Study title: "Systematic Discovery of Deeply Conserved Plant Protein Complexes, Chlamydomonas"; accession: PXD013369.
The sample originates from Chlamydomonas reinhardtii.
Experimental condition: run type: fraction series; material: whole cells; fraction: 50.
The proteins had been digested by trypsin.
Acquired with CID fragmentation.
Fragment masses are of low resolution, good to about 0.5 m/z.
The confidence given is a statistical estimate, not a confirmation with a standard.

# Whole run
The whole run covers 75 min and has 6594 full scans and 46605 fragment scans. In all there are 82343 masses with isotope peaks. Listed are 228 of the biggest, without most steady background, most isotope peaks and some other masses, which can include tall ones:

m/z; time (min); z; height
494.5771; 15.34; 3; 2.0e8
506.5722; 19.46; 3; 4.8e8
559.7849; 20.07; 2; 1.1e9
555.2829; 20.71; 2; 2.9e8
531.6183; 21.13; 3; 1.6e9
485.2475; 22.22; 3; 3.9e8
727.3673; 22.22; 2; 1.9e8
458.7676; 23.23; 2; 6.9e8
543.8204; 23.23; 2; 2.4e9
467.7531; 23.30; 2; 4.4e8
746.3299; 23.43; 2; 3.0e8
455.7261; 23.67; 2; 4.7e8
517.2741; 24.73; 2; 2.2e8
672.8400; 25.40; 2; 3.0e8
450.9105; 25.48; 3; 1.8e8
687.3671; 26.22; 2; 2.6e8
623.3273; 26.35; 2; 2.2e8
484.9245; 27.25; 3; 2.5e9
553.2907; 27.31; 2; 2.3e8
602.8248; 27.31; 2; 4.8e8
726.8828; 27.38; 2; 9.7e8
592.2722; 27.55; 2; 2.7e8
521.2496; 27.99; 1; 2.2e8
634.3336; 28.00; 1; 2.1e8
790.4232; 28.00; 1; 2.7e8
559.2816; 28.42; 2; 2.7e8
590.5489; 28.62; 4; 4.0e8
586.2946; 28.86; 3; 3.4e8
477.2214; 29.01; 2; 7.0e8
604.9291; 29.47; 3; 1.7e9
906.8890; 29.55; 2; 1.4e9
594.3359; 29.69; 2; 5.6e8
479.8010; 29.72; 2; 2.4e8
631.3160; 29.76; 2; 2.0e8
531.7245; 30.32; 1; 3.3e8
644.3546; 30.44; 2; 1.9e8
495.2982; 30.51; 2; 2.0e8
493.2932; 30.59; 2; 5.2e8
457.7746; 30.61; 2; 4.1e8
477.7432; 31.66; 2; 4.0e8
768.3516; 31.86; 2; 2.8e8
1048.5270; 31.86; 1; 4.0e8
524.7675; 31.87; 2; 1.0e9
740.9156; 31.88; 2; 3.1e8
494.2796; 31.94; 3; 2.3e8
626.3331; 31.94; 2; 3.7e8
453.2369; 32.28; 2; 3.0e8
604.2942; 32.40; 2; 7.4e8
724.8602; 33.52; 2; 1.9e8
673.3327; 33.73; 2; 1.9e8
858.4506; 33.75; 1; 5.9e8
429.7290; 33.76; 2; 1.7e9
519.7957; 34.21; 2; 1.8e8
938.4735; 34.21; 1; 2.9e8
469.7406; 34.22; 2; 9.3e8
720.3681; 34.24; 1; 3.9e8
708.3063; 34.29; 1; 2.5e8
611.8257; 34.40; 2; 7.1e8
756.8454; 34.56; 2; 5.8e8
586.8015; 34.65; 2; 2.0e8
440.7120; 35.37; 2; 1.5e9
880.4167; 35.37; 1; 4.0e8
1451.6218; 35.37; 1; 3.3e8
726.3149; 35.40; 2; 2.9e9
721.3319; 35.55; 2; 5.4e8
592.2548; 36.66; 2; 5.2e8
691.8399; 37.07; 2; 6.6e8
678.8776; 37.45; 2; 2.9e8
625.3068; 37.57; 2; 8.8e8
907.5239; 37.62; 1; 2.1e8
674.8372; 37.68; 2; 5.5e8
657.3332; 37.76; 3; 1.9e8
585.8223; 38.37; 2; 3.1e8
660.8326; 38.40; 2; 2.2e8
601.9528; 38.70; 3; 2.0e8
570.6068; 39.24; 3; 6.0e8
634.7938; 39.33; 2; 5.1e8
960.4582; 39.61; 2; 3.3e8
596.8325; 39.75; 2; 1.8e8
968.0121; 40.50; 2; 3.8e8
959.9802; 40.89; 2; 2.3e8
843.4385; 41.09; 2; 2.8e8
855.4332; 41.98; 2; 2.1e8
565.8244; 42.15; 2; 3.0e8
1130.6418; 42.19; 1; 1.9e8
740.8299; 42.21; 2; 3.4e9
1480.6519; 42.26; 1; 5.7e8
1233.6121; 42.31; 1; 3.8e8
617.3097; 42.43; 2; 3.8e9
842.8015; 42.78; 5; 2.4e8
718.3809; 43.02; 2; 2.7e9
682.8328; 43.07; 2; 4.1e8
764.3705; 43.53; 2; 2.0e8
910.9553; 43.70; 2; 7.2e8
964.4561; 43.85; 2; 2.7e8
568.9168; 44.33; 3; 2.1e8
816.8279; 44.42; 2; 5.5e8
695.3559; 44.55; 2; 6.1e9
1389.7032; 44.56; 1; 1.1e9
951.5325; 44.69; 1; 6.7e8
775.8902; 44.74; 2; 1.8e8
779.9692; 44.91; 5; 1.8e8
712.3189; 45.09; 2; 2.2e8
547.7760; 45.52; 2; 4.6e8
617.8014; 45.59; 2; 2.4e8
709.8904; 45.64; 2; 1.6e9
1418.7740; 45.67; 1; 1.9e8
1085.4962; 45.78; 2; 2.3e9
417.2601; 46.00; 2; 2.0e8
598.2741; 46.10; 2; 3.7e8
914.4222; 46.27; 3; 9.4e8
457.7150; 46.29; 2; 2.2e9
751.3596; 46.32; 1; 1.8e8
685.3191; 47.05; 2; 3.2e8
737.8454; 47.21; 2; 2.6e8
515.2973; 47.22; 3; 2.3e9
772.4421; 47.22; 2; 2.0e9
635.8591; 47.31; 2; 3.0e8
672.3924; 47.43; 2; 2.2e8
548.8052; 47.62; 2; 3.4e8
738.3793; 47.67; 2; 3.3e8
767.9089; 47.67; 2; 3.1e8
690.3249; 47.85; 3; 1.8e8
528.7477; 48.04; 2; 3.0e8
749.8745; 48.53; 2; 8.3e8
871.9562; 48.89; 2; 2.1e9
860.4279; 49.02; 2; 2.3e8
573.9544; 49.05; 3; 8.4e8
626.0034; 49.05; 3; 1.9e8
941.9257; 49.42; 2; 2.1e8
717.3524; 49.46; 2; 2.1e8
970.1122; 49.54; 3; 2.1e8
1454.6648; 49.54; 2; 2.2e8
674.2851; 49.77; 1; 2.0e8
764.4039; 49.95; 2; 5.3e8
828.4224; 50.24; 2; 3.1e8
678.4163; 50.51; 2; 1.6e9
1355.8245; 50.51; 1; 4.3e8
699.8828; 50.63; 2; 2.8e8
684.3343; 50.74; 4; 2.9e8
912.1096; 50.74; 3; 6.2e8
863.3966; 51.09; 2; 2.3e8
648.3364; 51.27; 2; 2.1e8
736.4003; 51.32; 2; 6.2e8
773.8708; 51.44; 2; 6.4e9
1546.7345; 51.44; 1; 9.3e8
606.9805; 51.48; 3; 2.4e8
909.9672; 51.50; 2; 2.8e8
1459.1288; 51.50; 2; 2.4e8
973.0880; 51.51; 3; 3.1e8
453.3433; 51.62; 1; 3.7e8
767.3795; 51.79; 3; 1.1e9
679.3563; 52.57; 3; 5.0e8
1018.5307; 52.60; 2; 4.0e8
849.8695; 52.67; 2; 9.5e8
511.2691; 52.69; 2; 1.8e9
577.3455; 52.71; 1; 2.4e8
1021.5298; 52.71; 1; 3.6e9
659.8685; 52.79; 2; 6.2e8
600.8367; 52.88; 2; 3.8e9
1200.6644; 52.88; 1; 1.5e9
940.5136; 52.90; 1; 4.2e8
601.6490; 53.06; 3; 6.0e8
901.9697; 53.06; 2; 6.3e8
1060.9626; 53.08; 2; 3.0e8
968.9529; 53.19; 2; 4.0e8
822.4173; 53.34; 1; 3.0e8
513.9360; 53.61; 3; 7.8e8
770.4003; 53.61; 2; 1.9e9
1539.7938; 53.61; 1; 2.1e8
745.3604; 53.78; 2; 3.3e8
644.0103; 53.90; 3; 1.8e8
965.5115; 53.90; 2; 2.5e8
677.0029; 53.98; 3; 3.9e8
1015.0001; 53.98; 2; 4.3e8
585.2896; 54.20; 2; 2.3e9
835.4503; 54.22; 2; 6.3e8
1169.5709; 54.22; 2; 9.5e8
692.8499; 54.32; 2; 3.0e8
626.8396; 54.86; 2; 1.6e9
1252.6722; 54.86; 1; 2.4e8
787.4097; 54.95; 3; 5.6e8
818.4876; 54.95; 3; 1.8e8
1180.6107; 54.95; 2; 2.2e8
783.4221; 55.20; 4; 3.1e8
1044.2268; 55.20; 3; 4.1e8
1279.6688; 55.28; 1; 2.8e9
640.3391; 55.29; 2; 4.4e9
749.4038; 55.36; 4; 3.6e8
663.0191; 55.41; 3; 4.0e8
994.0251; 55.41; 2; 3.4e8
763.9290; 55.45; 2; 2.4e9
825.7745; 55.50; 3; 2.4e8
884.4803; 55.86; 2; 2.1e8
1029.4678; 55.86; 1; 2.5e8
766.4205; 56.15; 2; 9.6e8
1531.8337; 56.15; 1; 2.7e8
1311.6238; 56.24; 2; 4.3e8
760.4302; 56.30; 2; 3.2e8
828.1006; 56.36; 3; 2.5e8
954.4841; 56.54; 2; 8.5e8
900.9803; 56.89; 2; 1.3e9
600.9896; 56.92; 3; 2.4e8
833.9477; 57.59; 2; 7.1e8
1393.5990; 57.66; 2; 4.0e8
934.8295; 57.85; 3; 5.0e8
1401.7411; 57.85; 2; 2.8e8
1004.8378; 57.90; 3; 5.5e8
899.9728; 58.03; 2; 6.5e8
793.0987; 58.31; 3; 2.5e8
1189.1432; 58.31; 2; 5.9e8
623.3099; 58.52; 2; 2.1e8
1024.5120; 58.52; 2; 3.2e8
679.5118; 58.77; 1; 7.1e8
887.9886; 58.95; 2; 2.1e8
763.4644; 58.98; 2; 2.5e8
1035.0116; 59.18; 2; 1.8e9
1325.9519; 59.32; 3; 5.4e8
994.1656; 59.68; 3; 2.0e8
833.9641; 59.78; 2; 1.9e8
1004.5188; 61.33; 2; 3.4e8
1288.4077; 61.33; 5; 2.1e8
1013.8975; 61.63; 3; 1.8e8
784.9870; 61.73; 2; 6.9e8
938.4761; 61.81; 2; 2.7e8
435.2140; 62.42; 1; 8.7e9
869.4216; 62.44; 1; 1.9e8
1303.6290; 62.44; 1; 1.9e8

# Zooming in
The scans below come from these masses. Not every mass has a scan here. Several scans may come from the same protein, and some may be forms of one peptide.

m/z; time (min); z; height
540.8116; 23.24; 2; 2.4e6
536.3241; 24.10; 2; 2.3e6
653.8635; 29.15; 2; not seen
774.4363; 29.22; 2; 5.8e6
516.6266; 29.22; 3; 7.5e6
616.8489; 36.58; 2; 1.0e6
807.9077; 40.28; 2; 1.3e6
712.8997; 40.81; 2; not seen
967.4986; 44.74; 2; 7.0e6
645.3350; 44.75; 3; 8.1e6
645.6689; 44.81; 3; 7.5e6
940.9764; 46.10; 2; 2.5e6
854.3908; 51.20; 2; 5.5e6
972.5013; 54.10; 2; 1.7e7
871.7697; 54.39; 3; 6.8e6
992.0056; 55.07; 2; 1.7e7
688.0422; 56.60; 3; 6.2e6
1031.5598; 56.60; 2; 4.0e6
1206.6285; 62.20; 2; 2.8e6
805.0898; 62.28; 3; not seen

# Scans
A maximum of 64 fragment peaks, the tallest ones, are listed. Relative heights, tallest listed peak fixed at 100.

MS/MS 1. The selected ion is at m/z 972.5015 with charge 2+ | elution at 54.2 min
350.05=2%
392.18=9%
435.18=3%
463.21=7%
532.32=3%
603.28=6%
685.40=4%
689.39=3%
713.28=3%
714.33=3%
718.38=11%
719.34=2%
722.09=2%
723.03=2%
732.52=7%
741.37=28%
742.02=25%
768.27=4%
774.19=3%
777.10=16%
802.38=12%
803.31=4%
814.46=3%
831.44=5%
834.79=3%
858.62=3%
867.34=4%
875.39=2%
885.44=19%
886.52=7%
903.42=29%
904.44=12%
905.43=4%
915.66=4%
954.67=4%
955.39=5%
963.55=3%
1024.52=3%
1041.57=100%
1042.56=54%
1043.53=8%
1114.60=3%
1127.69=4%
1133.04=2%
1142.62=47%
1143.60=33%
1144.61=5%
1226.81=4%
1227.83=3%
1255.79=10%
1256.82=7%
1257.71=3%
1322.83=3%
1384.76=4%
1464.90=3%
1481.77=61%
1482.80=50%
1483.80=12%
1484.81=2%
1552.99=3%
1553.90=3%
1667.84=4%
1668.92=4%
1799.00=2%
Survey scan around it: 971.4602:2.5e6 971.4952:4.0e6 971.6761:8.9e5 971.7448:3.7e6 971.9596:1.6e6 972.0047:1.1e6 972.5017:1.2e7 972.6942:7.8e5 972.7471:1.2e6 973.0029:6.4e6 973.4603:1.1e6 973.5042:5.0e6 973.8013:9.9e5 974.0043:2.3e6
Rank 1: IYDAPELTPLLDAANAEK [confident]
Protein: Proteasome subunit alpha type (CHLRE_10g418100v5, A8ID63)
Peak annotations: 1041.57 y10, 1481.77 y14, 1042.56 y10 isotope, 1482.80 y14 isotope, 1142.62 y11, 1143.60 y11 isotope, 903.42 b8, 741.37 y14^2+, 885.44 b8-18, 777.10 y15^2+, 904.44 b8 isotope, 802.38 b7, 1483.80 b14, 718.38 y7, 1255.79 y12, 392.18 b3, 1256.82 y12 isotope, 886.52 b8-18 isotope, 463.21 b4, 603.28 y6, 831.44 y8, 1226.81 b11, 803.31 b7 isotope, 1667.84 y16, 814.46 y8-17, 435.18 a4, 689.39 b6, 963.55 p-18^2+, 1024.52 y10-17, 1227.83 b11 isotope, 719.34 y7 isotope, 875.39 a8, 1484.81 b14 isotope

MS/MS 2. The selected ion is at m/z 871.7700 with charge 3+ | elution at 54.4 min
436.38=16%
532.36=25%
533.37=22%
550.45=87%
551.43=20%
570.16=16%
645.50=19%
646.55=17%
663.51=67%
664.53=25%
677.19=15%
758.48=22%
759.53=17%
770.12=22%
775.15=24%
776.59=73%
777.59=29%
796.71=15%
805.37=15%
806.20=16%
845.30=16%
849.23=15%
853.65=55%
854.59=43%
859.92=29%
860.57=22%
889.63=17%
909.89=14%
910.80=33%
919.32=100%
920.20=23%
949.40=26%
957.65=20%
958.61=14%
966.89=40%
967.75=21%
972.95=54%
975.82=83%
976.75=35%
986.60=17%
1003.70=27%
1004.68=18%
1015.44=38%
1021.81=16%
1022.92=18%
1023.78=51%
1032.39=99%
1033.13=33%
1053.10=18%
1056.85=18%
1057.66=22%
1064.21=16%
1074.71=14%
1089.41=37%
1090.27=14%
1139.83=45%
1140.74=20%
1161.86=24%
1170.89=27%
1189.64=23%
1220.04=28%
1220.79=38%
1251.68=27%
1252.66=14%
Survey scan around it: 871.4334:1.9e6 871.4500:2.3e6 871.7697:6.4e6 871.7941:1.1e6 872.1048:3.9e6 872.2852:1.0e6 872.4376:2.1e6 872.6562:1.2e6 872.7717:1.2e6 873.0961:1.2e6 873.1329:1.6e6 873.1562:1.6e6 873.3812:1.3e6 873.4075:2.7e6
Rank 1: IDNHIAC(+57.02)SVAGITADANILINTC(+57.02)R via the M+1 peak [fairly confident]; or IDN(+0.98)HIAC(+57.02)SVAGITADANILINTC(+57.02)R [doubtful]
The 1 Da shift has two readings: isotope or deamidation.
Protein: Proteasome subunit alpha type (CHLRE_10g418100v5, A8ID63)
Peak annotations, assuming the first: 919.32 b18^2+, 1032.39 b20^2+, 550.45 y4, 975.82 b19^2+, 776.59 y6, 663.51 y5, 853.65 b17-18^2+, 1139.83 b22^2+, 1089.41 b21^2+, 777.59 y6 isotope, 1220.04 b23^2+, 1251.68 b12, 1003.70 y8, 1189.64 y10, 770.12 b15^2+, 1057.66 y9-17, 551.43 y4 isotope, 645.50 y5-18, 1004.68 y8 isotope, 889.63 y7, 570.16 b11^2+, 436.38 y3, 796.71 b16-18^2+, 677.19 b13^2+, 1252.66 b12 isotope, 1074.71 y9

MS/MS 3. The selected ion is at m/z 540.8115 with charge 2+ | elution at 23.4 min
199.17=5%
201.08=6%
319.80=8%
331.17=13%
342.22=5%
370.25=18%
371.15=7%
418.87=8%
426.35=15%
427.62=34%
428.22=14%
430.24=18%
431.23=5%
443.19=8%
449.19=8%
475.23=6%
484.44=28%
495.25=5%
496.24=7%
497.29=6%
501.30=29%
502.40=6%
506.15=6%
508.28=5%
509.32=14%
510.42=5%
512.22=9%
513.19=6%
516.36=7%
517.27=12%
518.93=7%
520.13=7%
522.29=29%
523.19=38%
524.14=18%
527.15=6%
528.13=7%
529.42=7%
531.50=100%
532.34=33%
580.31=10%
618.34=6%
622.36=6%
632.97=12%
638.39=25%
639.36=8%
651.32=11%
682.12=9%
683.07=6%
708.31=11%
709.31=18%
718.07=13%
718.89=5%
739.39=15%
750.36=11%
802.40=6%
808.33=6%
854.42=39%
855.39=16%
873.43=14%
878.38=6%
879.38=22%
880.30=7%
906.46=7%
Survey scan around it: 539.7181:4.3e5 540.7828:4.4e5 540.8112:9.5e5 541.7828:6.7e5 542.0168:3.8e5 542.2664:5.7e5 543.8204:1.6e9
Rank 1: LLDTHAVGVR [confident]
Protein: Proteasome subunit alpha type (CHLRE_10g418100v5, A8ID63)
Peak annotations: 531.50 p-18^2+, 854.42 y8, 427.62 y8^2+, 501.30 y5, 484.44 y9^2+, 638.39 y6, 430.24 y4, 370.25 y7^2+, 855.39 y8 isotope, 739.39 y7, 331.17 y3, 651.32 b6, 750.36 b7, 580.31 b5, 319.80 y6^2+, 443.19 b4, 639.36 y6 isotope, 906.46 b9, 502.40 y5 isotope, 199.17 a2, 342.22 b3, 431.23 y4 isotope

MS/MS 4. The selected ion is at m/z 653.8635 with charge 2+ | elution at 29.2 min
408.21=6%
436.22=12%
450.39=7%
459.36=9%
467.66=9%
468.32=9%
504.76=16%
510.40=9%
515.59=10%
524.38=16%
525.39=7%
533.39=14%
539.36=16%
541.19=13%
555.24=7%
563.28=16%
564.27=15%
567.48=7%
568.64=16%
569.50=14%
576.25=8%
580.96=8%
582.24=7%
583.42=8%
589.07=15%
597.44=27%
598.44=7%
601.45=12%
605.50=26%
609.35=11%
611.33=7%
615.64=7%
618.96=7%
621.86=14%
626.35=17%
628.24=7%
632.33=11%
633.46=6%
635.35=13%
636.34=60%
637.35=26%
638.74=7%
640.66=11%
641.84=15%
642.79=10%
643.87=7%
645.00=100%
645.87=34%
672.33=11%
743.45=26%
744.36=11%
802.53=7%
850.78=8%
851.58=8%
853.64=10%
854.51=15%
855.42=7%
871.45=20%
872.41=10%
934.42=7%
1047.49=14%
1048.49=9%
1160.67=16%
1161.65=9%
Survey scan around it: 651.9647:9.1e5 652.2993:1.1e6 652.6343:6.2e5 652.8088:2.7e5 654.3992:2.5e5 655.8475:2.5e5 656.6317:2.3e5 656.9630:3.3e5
Rank 1: IGAGHQAANNLLK [confident]
Protein: Proteasome subunit alpha type (CHLRE_10g418100v5, A8ID63)
Peak annotations: 645.00 p-18^2+, 597.44 y12^2+, 743.45 y7, 871.45 y8, 504.76 y9^2+, 1160.67 b12, 854.51 y8-17, 1047.49 b11, 533.39 y10^2+, 635.35 b7, 436.22 b5, 601.45 y5, 744.36 y7 isotope, 672.33 y6, 872.41 y8 isotope, 1161.65 b12 isotope, 1048.49 b11 isotope, 583.42 y5-18, 855.42 y8-17 isotope, 934.42 b10, 802.53 b9-18, 408.21 a5

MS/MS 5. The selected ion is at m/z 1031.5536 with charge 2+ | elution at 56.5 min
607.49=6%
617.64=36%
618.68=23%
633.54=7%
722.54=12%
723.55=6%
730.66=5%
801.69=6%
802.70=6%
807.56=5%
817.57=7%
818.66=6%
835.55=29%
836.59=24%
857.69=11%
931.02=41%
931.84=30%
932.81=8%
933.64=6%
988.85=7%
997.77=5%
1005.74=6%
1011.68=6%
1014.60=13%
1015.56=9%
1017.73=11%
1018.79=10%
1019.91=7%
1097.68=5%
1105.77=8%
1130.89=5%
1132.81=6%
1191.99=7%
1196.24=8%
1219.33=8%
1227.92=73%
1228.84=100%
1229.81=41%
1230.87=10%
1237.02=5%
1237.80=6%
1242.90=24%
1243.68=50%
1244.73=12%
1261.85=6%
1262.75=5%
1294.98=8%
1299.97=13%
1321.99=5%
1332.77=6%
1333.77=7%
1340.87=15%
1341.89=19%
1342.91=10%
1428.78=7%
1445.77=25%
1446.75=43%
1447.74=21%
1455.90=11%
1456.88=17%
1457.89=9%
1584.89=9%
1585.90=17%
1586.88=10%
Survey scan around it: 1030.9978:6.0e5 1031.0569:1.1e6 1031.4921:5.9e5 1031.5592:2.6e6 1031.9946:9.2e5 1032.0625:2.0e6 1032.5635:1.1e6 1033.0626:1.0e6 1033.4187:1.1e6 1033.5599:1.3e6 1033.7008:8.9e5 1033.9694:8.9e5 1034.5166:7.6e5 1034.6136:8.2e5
Rank 1: SDFKEDLPLSEAIPFIIK [fairly confident]
Protein: Proteasome subunit alpha type (CHLRE_10g418100v5, A8ID63)
Peak annotations: 1227.92 y11, 1243.68 b11-18, 931.02 y16^2+ or y8, 617.64 y5, 835.55 b7, 1445.77 b13, 1340.87 y12, 722.54 b6, 1455.90 y13, 1017.73 y9, 1584.89 y14, 817.57 b7-18, 1428.78 b13-17, 801.69 y7, 1332.77 b12, 607.49 b5, 723.55 b6 isotope, 1132.81 b10, 1261.85 b11, 1262.75 b11 isotope, 807.56 a7, 730.66 y6, 1130.89 y10

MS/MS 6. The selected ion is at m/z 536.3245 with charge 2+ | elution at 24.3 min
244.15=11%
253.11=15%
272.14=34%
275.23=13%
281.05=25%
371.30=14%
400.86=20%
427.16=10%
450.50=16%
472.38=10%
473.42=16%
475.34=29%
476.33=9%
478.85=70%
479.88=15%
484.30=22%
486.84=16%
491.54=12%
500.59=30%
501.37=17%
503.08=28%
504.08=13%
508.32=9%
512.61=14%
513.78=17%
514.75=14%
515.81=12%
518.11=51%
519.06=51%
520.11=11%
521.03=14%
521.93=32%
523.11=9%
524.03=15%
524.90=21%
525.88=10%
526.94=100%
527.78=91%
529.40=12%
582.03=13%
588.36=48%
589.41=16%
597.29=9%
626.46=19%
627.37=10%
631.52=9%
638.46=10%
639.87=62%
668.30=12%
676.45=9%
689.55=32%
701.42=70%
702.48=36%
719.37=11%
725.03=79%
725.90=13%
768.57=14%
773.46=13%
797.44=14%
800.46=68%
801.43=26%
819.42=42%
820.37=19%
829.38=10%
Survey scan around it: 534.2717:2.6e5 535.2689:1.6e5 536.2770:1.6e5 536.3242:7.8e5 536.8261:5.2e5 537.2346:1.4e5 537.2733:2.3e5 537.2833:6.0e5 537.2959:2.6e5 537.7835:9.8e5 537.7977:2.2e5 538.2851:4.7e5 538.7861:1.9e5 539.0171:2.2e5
Rank 1: DGVVLIAEKK [confident]
Protein: Proteasome subunit alpha type (CHLRE_10g418100v5, A8ID63)
Peak annotations: 478.85 y9^2+, 701.42 y6, 800.46 y7, 588.36 y5, 702.48 y6 isotope, 272.14 b3, 475.34 y4, 801.43 y7 isotope, 484.30 b5, 400.86 y7^2+, 450.50 y8^2+, 589.41 y5 isotope, 797.44 b8, 371.30 b4, 275.23 y2, 668.30 b7, 244.15 a3, 597.29 b6, 476.33 y4 isotope

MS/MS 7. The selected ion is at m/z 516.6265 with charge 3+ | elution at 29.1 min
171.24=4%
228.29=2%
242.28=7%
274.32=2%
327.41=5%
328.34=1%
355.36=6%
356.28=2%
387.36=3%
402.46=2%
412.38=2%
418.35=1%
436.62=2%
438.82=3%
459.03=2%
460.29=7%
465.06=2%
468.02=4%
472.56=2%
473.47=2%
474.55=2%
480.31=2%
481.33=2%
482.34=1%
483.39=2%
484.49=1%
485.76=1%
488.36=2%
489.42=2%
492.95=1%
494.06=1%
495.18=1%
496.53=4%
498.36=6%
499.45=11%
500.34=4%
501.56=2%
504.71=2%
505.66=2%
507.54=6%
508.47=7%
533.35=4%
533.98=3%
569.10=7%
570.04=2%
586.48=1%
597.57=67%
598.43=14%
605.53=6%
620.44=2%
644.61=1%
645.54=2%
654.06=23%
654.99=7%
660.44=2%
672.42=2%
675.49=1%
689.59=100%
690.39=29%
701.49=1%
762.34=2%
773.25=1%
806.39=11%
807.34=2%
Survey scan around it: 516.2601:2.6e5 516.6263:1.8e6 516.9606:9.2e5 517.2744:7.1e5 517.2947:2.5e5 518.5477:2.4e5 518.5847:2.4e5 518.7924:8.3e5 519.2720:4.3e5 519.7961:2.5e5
Rank 1: AVAIGAGHQAANNLLK [confident]
Protein: Proteasome subunit alpha type (CHLRE_10g418100v5, A8ID63)
Peak annotations: 689.59 y14^2+, 597.57 y12^2+, 654.06 y13^2+, 569.10 y11^2+, 171.24 b2, 533.35 y10^2+, 438.82 b10^2+, 483.39 b6

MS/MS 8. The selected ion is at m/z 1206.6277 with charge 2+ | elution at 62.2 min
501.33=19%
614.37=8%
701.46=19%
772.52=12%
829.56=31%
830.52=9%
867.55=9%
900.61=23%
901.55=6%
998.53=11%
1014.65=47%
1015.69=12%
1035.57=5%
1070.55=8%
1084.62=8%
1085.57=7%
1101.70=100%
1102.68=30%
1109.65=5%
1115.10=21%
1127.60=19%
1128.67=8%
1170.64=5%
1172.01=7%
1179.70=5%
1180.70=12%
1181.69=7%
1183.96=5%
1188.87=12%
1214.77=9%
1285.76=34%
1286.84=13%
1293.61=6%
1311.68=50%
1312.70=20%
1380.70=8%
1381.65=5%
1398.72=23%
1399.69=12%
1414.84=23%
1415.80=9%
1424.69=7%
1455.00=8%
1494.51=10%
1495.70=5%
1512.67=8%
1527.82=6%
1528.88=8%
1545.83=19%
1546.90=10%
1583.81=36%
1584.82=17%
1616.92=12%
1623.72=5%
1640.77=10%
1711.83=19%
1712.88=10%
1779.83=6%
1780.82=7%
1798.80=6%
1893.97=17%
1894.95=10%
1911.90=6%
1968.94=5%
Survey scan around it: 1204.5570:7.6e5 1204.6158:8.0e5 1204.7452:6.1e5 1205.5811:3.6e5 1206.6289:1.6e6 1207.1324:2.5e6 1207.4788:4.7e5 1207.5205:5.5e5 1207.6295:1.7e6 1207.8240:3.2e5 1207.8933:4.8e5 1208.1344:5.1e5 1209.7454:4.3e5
Rank 1: LYQVEYAMEAISNAGASIGLLAK [confident]
Protein: Proteasome subunit alpha type (CHLRE_10g418100v5, A8ID63)
Peak annotations: 1101.70 y12, 1311.68 b11, 1014.65 y11, 1583.81 b14, 1285.76 y14, 829.56 y9, 1102.68 y12 isotope, 1414.84 y15, 900.61 y10, 1398.72 b12, 1312.70 b11 isotope, 501.33 y5, 1545.83 y16, 1127.60 b9, 1711.83 b16, 701.46 y7, 1584.82 b14 isotope, 1893.97 b18-18, 1286.84 y14 isotope, 1015.69 y11 isotope, 1399.69 b12 isotope, 1616.92 y17, 1180.70 b10-18, 772.52 y8, 998.53 b8, 1546.90 y16 isotope, 1712.88 b16 isotope, 1640.77 b15, 867.55 b7, 1415.80 y15 isotope, 1214.77 y13, 830.52 y9 isotope, 1380.70 b12-18, 614.37 y6, 1512.67 b13, 1528.88 y16-17, 1084.62 y12-17, 1128.67 b9 isotope, 1780.82 b17-18, 1798.80 b17, 1911.90 b18, 901.55 y10 isotope, 1527.82 y16-18, 1779.83 y18, 1293.61 b11-18, 1623.72 b15-17, 1170.64 a10, 1968.94 b19, 1109.65 b9-18

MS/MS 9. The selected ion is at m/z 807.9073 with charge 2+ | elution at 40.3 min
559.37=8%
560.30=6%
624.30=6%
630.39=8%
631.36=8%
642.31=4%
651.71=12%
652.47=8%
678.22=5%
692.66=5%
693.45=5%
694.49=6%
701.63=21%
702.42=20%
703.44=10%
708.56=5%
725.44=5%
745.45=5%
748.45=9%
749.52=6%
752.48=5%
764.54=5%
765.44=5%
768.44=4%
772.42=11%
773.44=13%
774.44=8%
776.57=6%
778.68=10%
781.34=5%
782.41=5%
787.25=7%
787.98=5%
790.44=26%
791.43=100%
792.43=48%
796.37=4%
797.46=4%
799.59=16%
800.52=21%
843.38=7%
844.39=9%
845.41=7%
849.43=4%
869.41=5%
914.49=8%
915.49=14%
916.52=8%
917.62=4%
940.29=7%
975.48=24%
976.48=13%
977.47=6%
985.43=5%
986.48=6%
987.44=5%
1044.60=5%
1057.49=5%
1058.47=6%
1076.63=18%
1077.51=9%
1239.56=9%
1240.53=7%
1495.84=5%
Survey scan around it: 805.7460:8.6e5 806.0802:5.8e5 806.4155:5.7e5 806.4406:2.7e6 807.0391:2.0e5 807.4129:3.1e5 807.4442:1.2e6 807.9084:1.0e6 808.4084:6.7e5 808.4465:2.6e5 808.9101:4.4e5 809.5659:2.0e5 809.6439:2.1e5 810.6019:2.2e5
Rank 1: AAEAASAEAAAAAAAQAAK [fairly confident]
Protein: Carbohydrate binding module family 25 domain-containing protein (CHLRE_13g579566v5, A0A2K3D091)
Peak annotations: 701.63 y8, 772.42 b9 or y9, 559.37 y6, 630.39 y7, 985.43 b12

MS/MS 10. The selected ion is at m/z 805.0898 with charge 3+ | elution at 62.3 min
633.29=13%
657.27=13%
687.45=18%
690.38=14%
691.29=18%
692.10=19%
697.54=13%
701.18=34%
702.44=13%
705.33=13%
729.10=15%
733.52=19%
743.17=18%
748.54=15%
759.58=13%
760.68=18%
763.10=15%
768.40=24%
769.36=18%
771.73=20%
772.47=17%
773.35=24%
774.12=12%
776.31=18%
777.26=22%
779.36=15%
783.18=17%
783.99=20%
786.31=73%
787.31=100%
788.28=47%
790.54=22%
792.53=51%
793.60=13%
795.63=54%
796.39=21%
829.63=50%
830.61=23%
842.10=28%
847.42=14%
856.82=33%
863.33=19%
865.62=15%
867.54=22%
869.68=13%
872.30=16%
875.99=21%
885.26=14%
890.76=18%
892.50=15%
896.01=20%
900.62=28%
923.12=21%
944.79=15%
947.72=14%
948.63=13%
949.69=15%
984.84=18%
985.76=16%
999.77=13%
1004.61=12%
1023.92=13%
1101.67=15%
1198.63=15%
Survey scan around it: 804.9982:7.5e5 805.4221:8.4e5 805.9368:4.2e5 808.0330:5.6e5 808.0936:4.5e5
Rank 1: LYQVEYAMEAISNAGASIGLLAK via the M+1 peak [fairly confident]
Protein: Proteasome subunit alpha type (CHLRE_10g418100v5, A8ID63)
Peak annotations: 792.53 b14^2+, 829.63 y9, 856.82 b16^2+, 900.62 y10, 830.61 y9 isotope, 867.54 b7, 890.76 y18^2+, 772.47 y8, 1101.67 y12, 1198.63 b10, 633.29 b5, 1004.61 y20^2+

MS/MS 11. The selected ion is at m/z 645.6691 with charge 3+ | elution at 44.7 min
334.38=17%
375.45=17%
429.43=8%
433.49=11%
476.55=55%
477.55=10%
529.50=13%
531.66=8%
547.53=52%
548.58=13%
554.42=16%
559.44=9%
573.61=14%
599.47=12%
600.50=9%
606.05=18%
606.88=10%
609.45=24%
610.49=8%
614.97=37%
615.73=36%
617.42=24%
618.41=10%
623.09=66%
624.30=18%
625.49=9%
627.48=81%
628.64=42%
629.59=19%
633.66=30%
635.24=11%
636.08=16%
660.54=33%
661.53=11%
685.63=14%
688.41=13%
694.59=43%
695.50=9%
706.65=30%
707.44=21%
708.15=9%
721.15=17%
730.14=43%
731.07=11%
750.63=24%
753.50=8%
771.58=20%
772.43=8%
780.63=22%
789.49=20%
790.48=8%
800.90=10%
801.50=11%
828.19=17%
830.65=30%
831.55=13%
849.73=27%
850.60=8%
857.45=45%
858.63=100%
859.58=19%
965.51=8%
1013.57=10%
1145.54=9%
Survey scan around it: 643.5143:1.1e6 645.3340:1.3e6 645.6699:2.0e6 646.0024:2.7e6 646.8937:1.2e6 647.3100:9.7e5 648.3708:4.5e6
Rank 1: SMDTSLAPDKVELATISR via the M+1 peak [confident]
Protein: Proteasome subunit alpha type (CHLRE_10g418100v5, A8ID63)
Peak annotations: 858.63 y16^2+, 476.55 y4, 547.53 y5, 730.14 b14^2+, 694.59 b13^2+, 614.97 y11^2+, 660.54 y6, 706.65 b7, 617.42 b6-18, 750.63 y14^2+, 780.63 b15^2+, 771.58 y7-18 or b15-18^2+, 789.49 y7, 334.38 b3, 375.45 y3, 721.15 b14-18^2+, 573.61 b11^2+, 685.63 b13-18^2+, 688.41 b7-18, 548.58 y5 isotope, 529.50 y5-18, 661.53 y6 isotope, 477.55 y4 isotope, 618.41 b6-18 isotope, 1145.54 b11, 790.48 y7 isotope

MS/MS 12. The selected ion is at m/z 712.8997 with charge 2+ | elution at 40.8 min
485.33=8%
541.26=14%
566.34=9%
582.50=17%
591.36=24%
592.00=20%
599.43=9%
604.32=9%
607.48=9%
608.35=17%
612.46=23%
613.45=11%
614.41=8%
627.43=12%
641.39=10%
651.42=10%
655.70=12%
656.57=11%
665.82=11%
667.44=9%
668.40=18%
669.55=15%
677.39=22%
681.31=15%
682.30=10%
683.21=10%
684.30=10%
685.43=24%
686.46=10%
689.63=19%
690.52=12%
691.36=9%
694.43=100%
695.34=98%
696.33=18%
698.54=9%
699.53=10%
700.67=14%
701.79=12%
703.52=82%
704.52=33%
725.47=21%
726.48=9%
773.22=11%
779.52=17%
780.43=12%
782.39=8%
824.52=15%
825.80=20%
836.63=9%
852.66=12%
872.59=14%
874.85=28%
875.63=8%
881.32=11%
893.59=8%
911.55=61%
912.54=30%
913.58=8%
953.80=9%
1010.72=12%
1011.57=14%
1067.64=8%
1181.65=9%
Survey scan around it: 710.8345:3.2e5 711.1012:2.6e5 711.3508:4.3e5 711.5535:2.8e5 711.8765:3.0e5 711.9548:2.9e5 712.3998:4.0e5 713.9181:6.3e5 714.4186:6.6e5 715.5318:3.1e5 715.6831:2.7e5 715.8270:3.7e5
Rank 1: LENGVSVIAHLSGK via the M+1 peak [confident]
Protein: Translation initiation factor IF-1, chloroplastic (CHLRE_04g218700v5, A0A2K3DU31)
Peak annotations: 703.52 p-18^2+, 911.55 y9, 912.54 y9 isotope, 612.46 y6, 725.47 y7, 681.31 b7-18, 824.52 y8, 541.26 y5, 1010.72 y10, 613.45 y6 isotope, 699.53 b7, 1181.65 y12, 726.48 y7 isotope, 1067.64 y11, 485.33 a5

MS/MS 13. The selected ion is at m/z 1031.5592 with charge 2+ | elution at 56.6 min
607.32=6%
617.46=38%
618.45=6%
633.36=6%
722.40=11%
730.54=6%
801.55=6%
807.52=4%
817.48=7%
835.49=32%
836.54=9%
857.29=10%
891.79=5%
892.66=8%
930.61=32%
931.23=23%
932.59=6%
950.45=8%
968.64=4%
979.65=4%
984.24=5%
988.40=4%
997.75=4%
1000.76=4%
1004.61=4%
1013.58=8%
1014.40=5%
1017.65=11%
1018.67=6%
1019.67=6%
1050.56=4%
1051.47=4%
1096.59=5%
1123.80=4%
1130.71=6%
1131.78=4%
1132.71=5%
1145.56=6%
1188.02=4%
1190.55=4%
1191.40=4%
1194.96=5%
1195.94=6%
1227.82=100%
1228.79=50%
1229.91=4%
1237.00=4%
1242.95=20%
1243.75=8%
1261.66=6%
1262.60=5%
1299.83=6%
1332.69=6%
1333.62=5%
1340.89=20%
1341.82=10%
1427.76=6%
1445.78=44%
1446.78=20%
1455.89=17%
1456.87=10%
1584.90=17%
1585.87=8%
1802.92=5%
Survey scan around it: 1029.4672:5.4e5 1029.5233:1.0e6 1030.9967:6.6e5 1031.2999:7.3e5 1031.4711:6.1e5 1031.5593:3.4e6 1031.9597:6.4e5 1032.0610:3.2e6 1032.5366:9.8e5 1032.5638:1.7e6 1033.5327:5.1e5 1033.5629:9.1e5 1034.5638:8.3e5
Same precursor as scan 5 and at about the same time. Recurring here: scan 5's y6, y7, y9, y10, y11, y12, y13 and y14.
Rank 1: SDFKEDLPLSEAIPFIIK [confident]
Protein: Proteasome subunit alpha type (CHLRE_10g418100v5, A8ID63)
Peak annotations: 1227.82 y11, 1228.79 y11 isotope, 1445.78 b13, 617.46 y5, 835.49 b7, 930.61 y8, 1340.89 y12, 1446.78 b13 isotope, 1584.90 y14, 1455.89 y13, 1017.65 y9, 722.40 b6, 1341.82 y12 isotope, 1456.87 y13 isotope, 857.29 y15^2+, 836.54 b7 isotope, 1585.87 y14 isotope, 817.48 b7-18, 607.32 b5, 801.55 y7, 1332.69 b12, 1427.76 b13-18, 1261.66 b11, 730.54 y6, 1130.71 y10, 618.45 y5 isotope, 1018.67 y9 isotope, 932.59 b8, 1132.71 b10, 1262.60 b11 isotope, 1802.92 b16, 1333.62 b12 isotope, 807.52 a7, 1131.78 y10 isotope

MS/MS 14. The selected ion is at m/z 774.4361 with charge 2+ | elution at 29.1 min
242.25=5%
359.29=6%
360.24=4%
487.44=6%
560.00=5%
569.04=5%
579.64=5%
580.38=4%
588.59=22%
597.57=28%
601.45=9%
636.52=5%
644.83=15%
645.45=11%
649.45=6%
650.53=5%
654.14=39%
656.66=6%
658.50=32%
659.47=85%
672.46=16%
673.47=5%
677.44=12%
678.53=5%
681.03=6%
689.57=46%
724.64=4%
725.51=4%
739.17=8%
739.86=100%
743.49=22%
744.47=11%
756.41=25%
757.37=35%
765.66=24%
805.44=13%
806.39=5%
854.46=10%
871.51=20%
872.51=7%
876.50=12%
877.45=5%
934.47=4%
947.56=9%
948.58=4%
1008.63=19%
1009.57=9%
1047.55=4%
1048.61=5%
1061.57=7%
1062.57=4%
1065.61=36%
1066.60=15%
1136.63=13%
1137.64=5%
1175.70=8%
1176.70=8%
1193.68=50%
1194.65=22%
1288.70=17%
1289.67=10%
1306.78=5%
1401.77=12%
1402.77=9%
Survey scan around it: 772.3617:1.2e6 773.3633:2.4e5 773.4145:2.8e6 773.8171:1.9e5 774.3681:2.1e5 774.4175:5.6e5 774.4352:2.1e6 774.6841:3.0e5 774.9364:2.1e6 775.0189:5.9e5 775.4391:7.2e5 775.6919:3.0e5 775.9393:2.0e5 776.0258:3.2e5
The same neutral mass as scan 7, in a different charge state and at about the same time. The peaks in common include scan 7's y11^2+, y12^2+, y13^2+ and y14^2+.
Rank 1: AVAIGAGHQAANNLLK [confident]
Protein: Proteasome subunit alpha type (CHLRE_10g418100v5, A8ID63)
Peak annotations: 659.47 b8-18, 1193.68 y12, 689.57 y14^2+, 654.14 y13^2+, 1065.61 y10, 597.57 y12^2+, 765.66 p-18^2+, 743.49 y7, 1194.65 y12 isotope, 871.51 y8, 1008.63 y9, 1288.70 b14, 672.46 y6, 644.83 b14^2+, 1066.60 y10 isotope, 805.44 b9, 1136.63 y11, 1401.77 b15, 876.50 b10, 677.44 b8, 744.47 y7 isotope, 1289.67 b14 isotope, 854.46 y8-17, 947.56 b11, 1009.57 y9 isotope, 601.45 y5, 1402.77 b15 isotope, 739.17 y15^2+, 1175.70 b13, 1061.57 b12, 872.51 y8 isotope, 649.45 a8, 487.44 y4, 1137.64 y11 isotope, 877.45 b10 isotope, 806.39 b9 isotope, 678.53 b8 isotope, 569.04 y11^2+, 1306.78 y13, 1048.61 y10-17, 673.47 y6 isotope, 948.58 b11 isotope, 1047.55 y10-18, 1062.57 b12 isotope

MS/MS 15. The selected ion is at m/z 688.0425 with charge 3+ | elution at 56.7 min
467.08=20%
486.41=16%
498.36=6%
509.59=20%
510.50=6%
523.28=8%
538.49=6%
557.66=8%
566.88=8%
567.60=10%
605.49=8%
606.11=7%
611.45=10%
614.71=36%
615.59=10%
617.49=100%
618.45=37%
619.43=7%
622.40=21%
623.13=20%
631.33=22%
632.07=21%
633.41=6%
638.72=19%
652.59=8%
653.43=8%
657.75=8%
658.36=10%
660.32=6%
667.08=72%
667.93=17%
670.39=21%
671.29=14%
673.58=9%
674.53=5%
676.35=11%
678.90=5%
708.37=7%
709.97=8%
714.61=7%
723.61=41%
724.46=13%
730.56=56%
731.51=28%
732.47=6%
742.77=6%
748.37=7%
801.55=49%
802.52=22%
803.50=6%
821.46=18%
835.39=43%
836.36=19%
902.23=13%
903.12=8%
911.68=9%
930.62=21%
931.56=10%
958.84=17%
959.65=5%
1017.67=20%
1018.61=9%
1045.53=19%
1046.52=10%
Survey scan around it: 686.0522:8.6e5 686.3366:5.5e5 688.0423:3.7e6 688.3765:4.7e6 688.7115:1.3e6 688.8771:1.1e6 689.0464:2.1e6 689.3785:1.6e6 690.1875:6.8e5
The same neutral mass as scan 13, at another charge and at about the same time. Recurring here: that scan's b7, y5, y6, y7, y8 and y9.
Rank 1: SDFKEDLPLSEAIPFIIK [confident]
Protein: Proteasome subunit alpha type (CHLRE_10g418100v5, A8ID63)
Peak annotations: 617.49 y5, 667.08 b12^2+, 730.56 y6, 801.55 y7, 835.39 b7, 723.61 b13^2+, 618.45 y5 isotope, 614.71 y11^2+, 731.51 y6 isotope, 631.33 b11^2+, 802.52 y7 isotope, 622.40 b11-18^2+, 930.62 y8, 1017.67 y9, 509.59 y9^2+, 836.36 b7 isotope, 1045.53 b9, 958.84 b17^2+, 902.23 b16^2+, 1046.52 b9 isotope, 931.56 y8 isotope, 1018.61 y9 isotope, 566.88 b10^2+, 523.28 b9^2+, 605.49 y11-18^2+

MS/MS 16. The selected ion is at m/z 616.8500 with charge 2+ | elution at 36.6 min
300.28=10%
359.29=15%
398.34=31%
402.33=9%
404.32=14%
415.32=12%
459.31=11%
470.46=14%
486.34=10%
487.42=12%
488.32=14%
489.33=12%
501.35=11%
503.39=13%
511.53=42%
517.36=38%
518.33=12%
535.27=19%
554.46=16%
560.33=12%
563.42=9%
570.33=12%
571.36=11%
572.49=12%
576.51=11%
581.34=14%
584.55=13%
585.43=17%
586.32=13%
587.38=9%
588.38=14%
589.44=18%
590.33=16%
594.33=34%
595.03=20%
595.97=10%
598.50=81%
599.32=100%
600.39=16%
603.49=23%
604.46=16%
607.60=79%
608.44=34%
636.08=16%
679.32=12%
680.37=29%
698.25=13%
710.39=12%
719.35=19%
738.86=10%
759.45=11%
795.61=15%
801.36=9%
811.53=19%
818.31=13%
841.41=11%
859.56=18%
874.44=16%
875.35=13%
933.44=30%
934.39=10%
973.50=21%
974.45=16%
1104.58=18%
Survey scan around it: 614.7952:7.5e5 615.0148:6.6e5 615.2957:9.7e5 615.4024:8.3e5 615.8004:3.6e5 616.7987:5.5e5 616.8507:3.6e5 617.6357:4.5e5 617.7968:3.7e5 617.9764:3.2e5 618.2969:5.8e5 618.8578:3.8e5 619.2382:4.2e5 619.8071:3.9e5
Rank 1: KMVDITGEVLK [confident]
Protein: Translation initiation factor IF-1, chloroplastic (CHLRE_04g218700v5, A0A2K3DU31)
Peak annotations: 607.60 p-18^2+, 973.50 y9 or b9, 1104.58 y10, 874.44 y8 or b8, 359.29 y3 or b3, 488.32 y4, 570.33 b5-17, 487.42 y9^2+ or b9^2+, 759.45 y7

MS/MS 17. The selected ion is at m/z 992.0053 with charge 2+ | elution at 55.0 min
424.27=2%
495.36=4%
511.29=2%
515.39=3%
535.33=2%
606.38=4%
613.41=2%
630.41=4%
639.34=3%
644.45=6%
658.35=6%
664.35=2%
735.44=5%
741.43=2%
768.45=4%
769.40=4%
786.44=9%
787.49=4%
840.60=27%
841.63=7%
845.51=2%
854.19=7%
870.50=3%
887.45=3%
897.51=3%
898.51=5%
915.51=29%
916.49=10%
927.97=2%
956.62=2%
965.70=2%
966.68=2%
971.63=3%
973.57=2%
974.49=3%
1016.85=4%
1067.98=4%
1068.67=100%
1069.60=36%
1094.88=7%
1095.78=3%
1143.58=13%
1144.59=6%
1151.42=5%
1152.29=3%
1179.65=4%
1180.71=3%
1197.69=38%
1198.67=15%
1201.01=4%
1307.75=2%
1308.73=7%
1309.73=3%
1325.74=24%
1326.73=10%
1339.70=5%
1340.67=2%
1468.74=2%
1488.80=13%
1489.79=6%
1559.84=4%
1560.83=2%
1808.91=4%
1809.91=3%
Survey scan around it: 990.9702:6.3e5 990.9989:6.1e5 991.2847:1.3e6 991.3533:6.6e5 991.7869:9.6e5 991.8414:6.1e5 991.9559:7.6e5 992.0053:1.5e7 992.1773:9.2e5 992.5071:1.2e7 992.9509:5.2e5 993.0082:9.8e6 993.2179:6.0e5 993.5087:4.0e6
Rank 1: YLFAYQEPMPVEQLVR [confident]
Protein: Proteasome subunit alpha type (CHLRE_10g418100v5, A8ID63)
Peak annotations: 1068.67 y9, 1197.69 y10, 1069.60 y9 isotope, 915.51 b7, 840.60 y7, 1325.74 y11, 1198.67 y10 isotope, 1143.58 b9, 1488.80 y12, 1326.73 y11 isotope, 916.49 b7 isotope, 786.44 b6, 841.63 y7 isotope, 854.19 y14^2+, 1308.73 y11-17, 644.45 y5, 1489.79 y12 isotope, 658.35 b5, 1144.59 b9 isotope, 898.51 b7-17, 1339.70 b11, 787.49 b6 isotope, 495.36 b4, 1808.91 b15, 1559.84 y13, 630.41 a5, 768.45 b6-18, 1179.65 y10-18, 1809.91 b15 isotope, 971.63 y8, 897.51 b7-18, 1309.73 y11-17 isotope, 887.45 a7, 515.39 y4, 1560.83 y13 isotope, 1468.74 b12, 1340.67 b11 isotope, 424.27 b3, 1307.75 y11-18

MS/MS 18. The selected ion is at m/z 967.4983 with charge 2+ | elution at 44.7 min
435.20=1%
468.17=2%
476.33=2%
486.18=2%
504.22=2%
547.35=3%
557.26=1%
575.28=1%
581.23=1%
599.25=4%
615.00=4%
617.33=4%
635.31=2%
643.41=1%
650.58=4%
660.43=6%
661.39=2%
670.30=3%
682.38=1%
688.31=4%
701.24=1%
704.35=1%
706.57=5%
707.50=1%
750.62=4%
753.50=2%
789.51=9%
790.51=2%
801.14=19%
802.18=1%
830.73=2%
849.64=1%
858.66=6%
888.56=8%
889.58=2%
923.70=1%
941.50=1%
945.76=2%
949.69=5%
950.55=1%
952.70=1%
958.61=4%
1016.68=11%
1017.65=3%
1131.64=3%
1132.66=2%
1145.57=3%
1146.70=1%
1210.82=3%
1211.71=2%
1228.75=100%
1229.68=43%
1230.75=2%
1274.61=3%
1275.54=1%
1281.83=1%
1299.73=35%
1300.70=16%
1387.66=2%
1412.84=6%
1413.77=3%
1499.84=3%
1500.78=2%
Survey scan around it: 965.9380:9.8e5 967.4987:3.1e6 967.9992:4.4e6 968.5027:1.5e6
Rank 1: SMDTSLAPDKVELATISR [confident]
Protein: Proteasome subunit alpha type (CHLRE_10g418100v5, A8ID63)
Peak annotations: 1228.75 y11, 1229.68 y11 isotope, 1299.73 y12, 801.14 y15^2+, 1300.70 y12 isotope, 1016.68 y9, 789.51 y7, 888.56 y8, 660.43 y6, 858.66 y16^2+, 1412.84 y13, 617.33 b6-18, 750.62 y14^2+, 688.31 b7-18, 615.00 y11^2+, 958.61 p-18^2+, 650.58 y12^2+, 1017.65 y9 isotope, 1274.61 b12, 1413.77 y13 isotope, 1499.84 y14, 1131.64 y10, 1145.57 b11, 1210.82 y11-18, 547.35 y5, 889.58 y8 isotope, 790.51 y7 isotope, 661.39 y6 isotope, 1500.78 y14 isotope, 476.33 y4, 1132.66 y10 isotope, 1146.70 b11 isotope, 1275.54 b12 isotope

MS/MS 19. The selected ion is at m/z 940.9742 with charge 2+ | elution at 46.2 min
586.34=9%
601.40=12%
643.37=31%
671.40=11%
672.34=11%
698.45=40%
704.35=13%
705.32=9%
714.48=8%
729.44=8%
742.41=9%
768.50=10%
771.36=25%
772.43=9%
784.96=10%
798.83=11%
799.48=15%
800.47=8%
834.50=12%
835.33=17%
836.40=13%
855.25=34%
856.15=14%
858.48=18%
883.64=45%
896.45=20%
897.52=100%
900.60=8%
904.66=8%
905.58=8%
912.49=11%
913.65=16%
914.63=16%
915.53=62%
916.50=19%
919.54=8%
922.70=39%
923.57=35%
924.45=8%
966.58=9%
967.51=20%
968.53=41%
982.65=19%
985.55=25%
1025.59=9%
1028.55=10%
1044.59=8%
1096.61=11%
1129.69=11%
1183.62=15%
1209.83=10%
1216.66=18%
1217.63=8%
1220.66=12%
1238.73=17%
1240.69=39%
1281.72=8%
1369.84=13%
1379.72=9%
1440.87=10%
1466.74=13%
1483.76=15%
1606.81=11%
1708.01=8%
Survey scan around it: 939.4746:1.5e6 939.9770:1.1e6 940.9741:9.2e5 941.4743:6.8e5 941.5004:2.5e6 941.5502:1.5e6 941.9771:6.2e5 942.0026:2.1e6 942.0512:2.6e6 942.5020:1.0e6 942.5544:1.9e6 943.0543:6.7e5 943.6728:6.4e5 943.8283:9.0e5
Rank 1: VAMLSYSTLGSGAGPDVQK [confident]
Protein: Phosphate acetyltransferase (CHLRE_17g699000v5, A0A2K3CNT9)
Peak annotations: 915.53 y10, 643.37 y6, 771.36 y8, 916.50 y10 isotope, 858.48 y9, 1216.66 y13, 1238.73 b13, 1466.74 y15, 1220.66 b13-18, 1129.69 y12, 1606.81 b17, 1028.55 y11, 1379.72 y14, 586.34 y5, 966.58 b9, 772.43 y8 isotope, 714.48 y7, 1217.63 y13 isotope

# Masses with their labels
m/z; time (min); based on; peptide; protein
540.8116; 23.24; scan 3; LLDTHAVGVR; Proteasome subunit alpha type (A8ID63)
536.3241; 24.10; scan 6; DGVVLIAEKK; Proteasome subunit alpha type (A8ID63)
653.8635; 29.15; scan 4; IGAGHQAANNLLK; Proteasome subunit alpha type (A8ID63)
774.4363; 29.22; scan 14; AVAIGAGHQAANNLLK; Proteasome subunit alpha type (A8ID63)
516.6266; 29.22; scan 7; AVAIGAGHQAANNLLK; Proteasome subunit alpha type (A8ID63)
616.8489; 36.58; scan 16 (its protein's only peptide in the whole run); KMVDITGEVLK; Translation initiation factor IF-1, chloroplastic (A0A2K3DU31) (rests on one peptide)
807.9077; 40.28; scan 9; AAEAASAEAAAAAAAQAAK; Carbohydrate binding module family 25 domain-containing protein (A0A2K3D091)
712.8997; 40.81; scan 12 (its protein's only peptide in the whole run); LENGVSVIAHLSGK via the M+1 peak; Translation initiation factor IF-1, chloroplastic (A0A2K3DU31) (rests on one peptide)
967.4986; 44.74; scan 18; SMDTSLAPDKVELATISR; Proteasome subunit alpha type (A8ID63)
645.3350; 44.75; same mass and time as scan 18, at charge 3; SMDTSLAPDKVELATISR; Proteasome subunit alpha type (A8ID63)
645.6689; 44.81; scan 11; SMDTSLAPDKVELATISR via the M+1 peak; Proteasome subunit alpha type (A8ID63)
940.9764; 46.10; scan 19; VAMLSYSTLGSGAGPDVQK; Phosphate acetyltransferase (A0A2K3CNT9)
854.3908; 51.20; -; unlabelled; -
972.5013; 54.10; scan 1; IYDAPELTPLLDAANAEK; Proteasome subunit alpha type (A8ID63)
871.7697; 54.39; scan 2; IDNHIAC(+57.02)SVAGITADANILINTC(+57.02)R via the M+1 peak; Proteasome subunit alpha type (A8ID63)
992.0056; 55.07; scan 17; YLFAYQEPMPVEQLVR; Proteasome subunit alpha type (A8ID63)
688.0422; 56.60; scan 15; SDFKEDLPLSEAIPFIIK; Proteasome subunit alpha type (A8ID63)
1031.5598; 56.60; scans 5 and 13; SDFKEDLPLSEAIPFIIK; Proteasome subunit alpha type (A8ID63)
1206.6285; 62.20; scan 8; LYQVEYAMEAISNAGASIGLLAK; Proteasome subunit alpha type (A8ID63)
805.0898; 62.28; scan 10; LYQVEYAMEAISNAGASIGLLAK via the M+1 peak; Proteasome subunit alpha type (A8ID63)

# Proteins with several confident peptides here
- Scans 1, 2, 3, 4, 5, 6, 7, 8, 10, 11, 13, 14, 15, 17 and 18: 10 peptides of Proteasome subunit alpha type (CHLRE_10g418100v5, A8ID63). These scans cover residues 18-50, 55-64, 71-94, 100-115, 164-197, 202-219 and 230-247 of its 253 residues.
- Scans 12 and 16: 2 peptides of Translation initiation factor IF-1, chloroplastic (CHLRE_04g218700v5, A0A2K3DU31). These scans cover residues 75-85 and 96-109 of its 161 residues.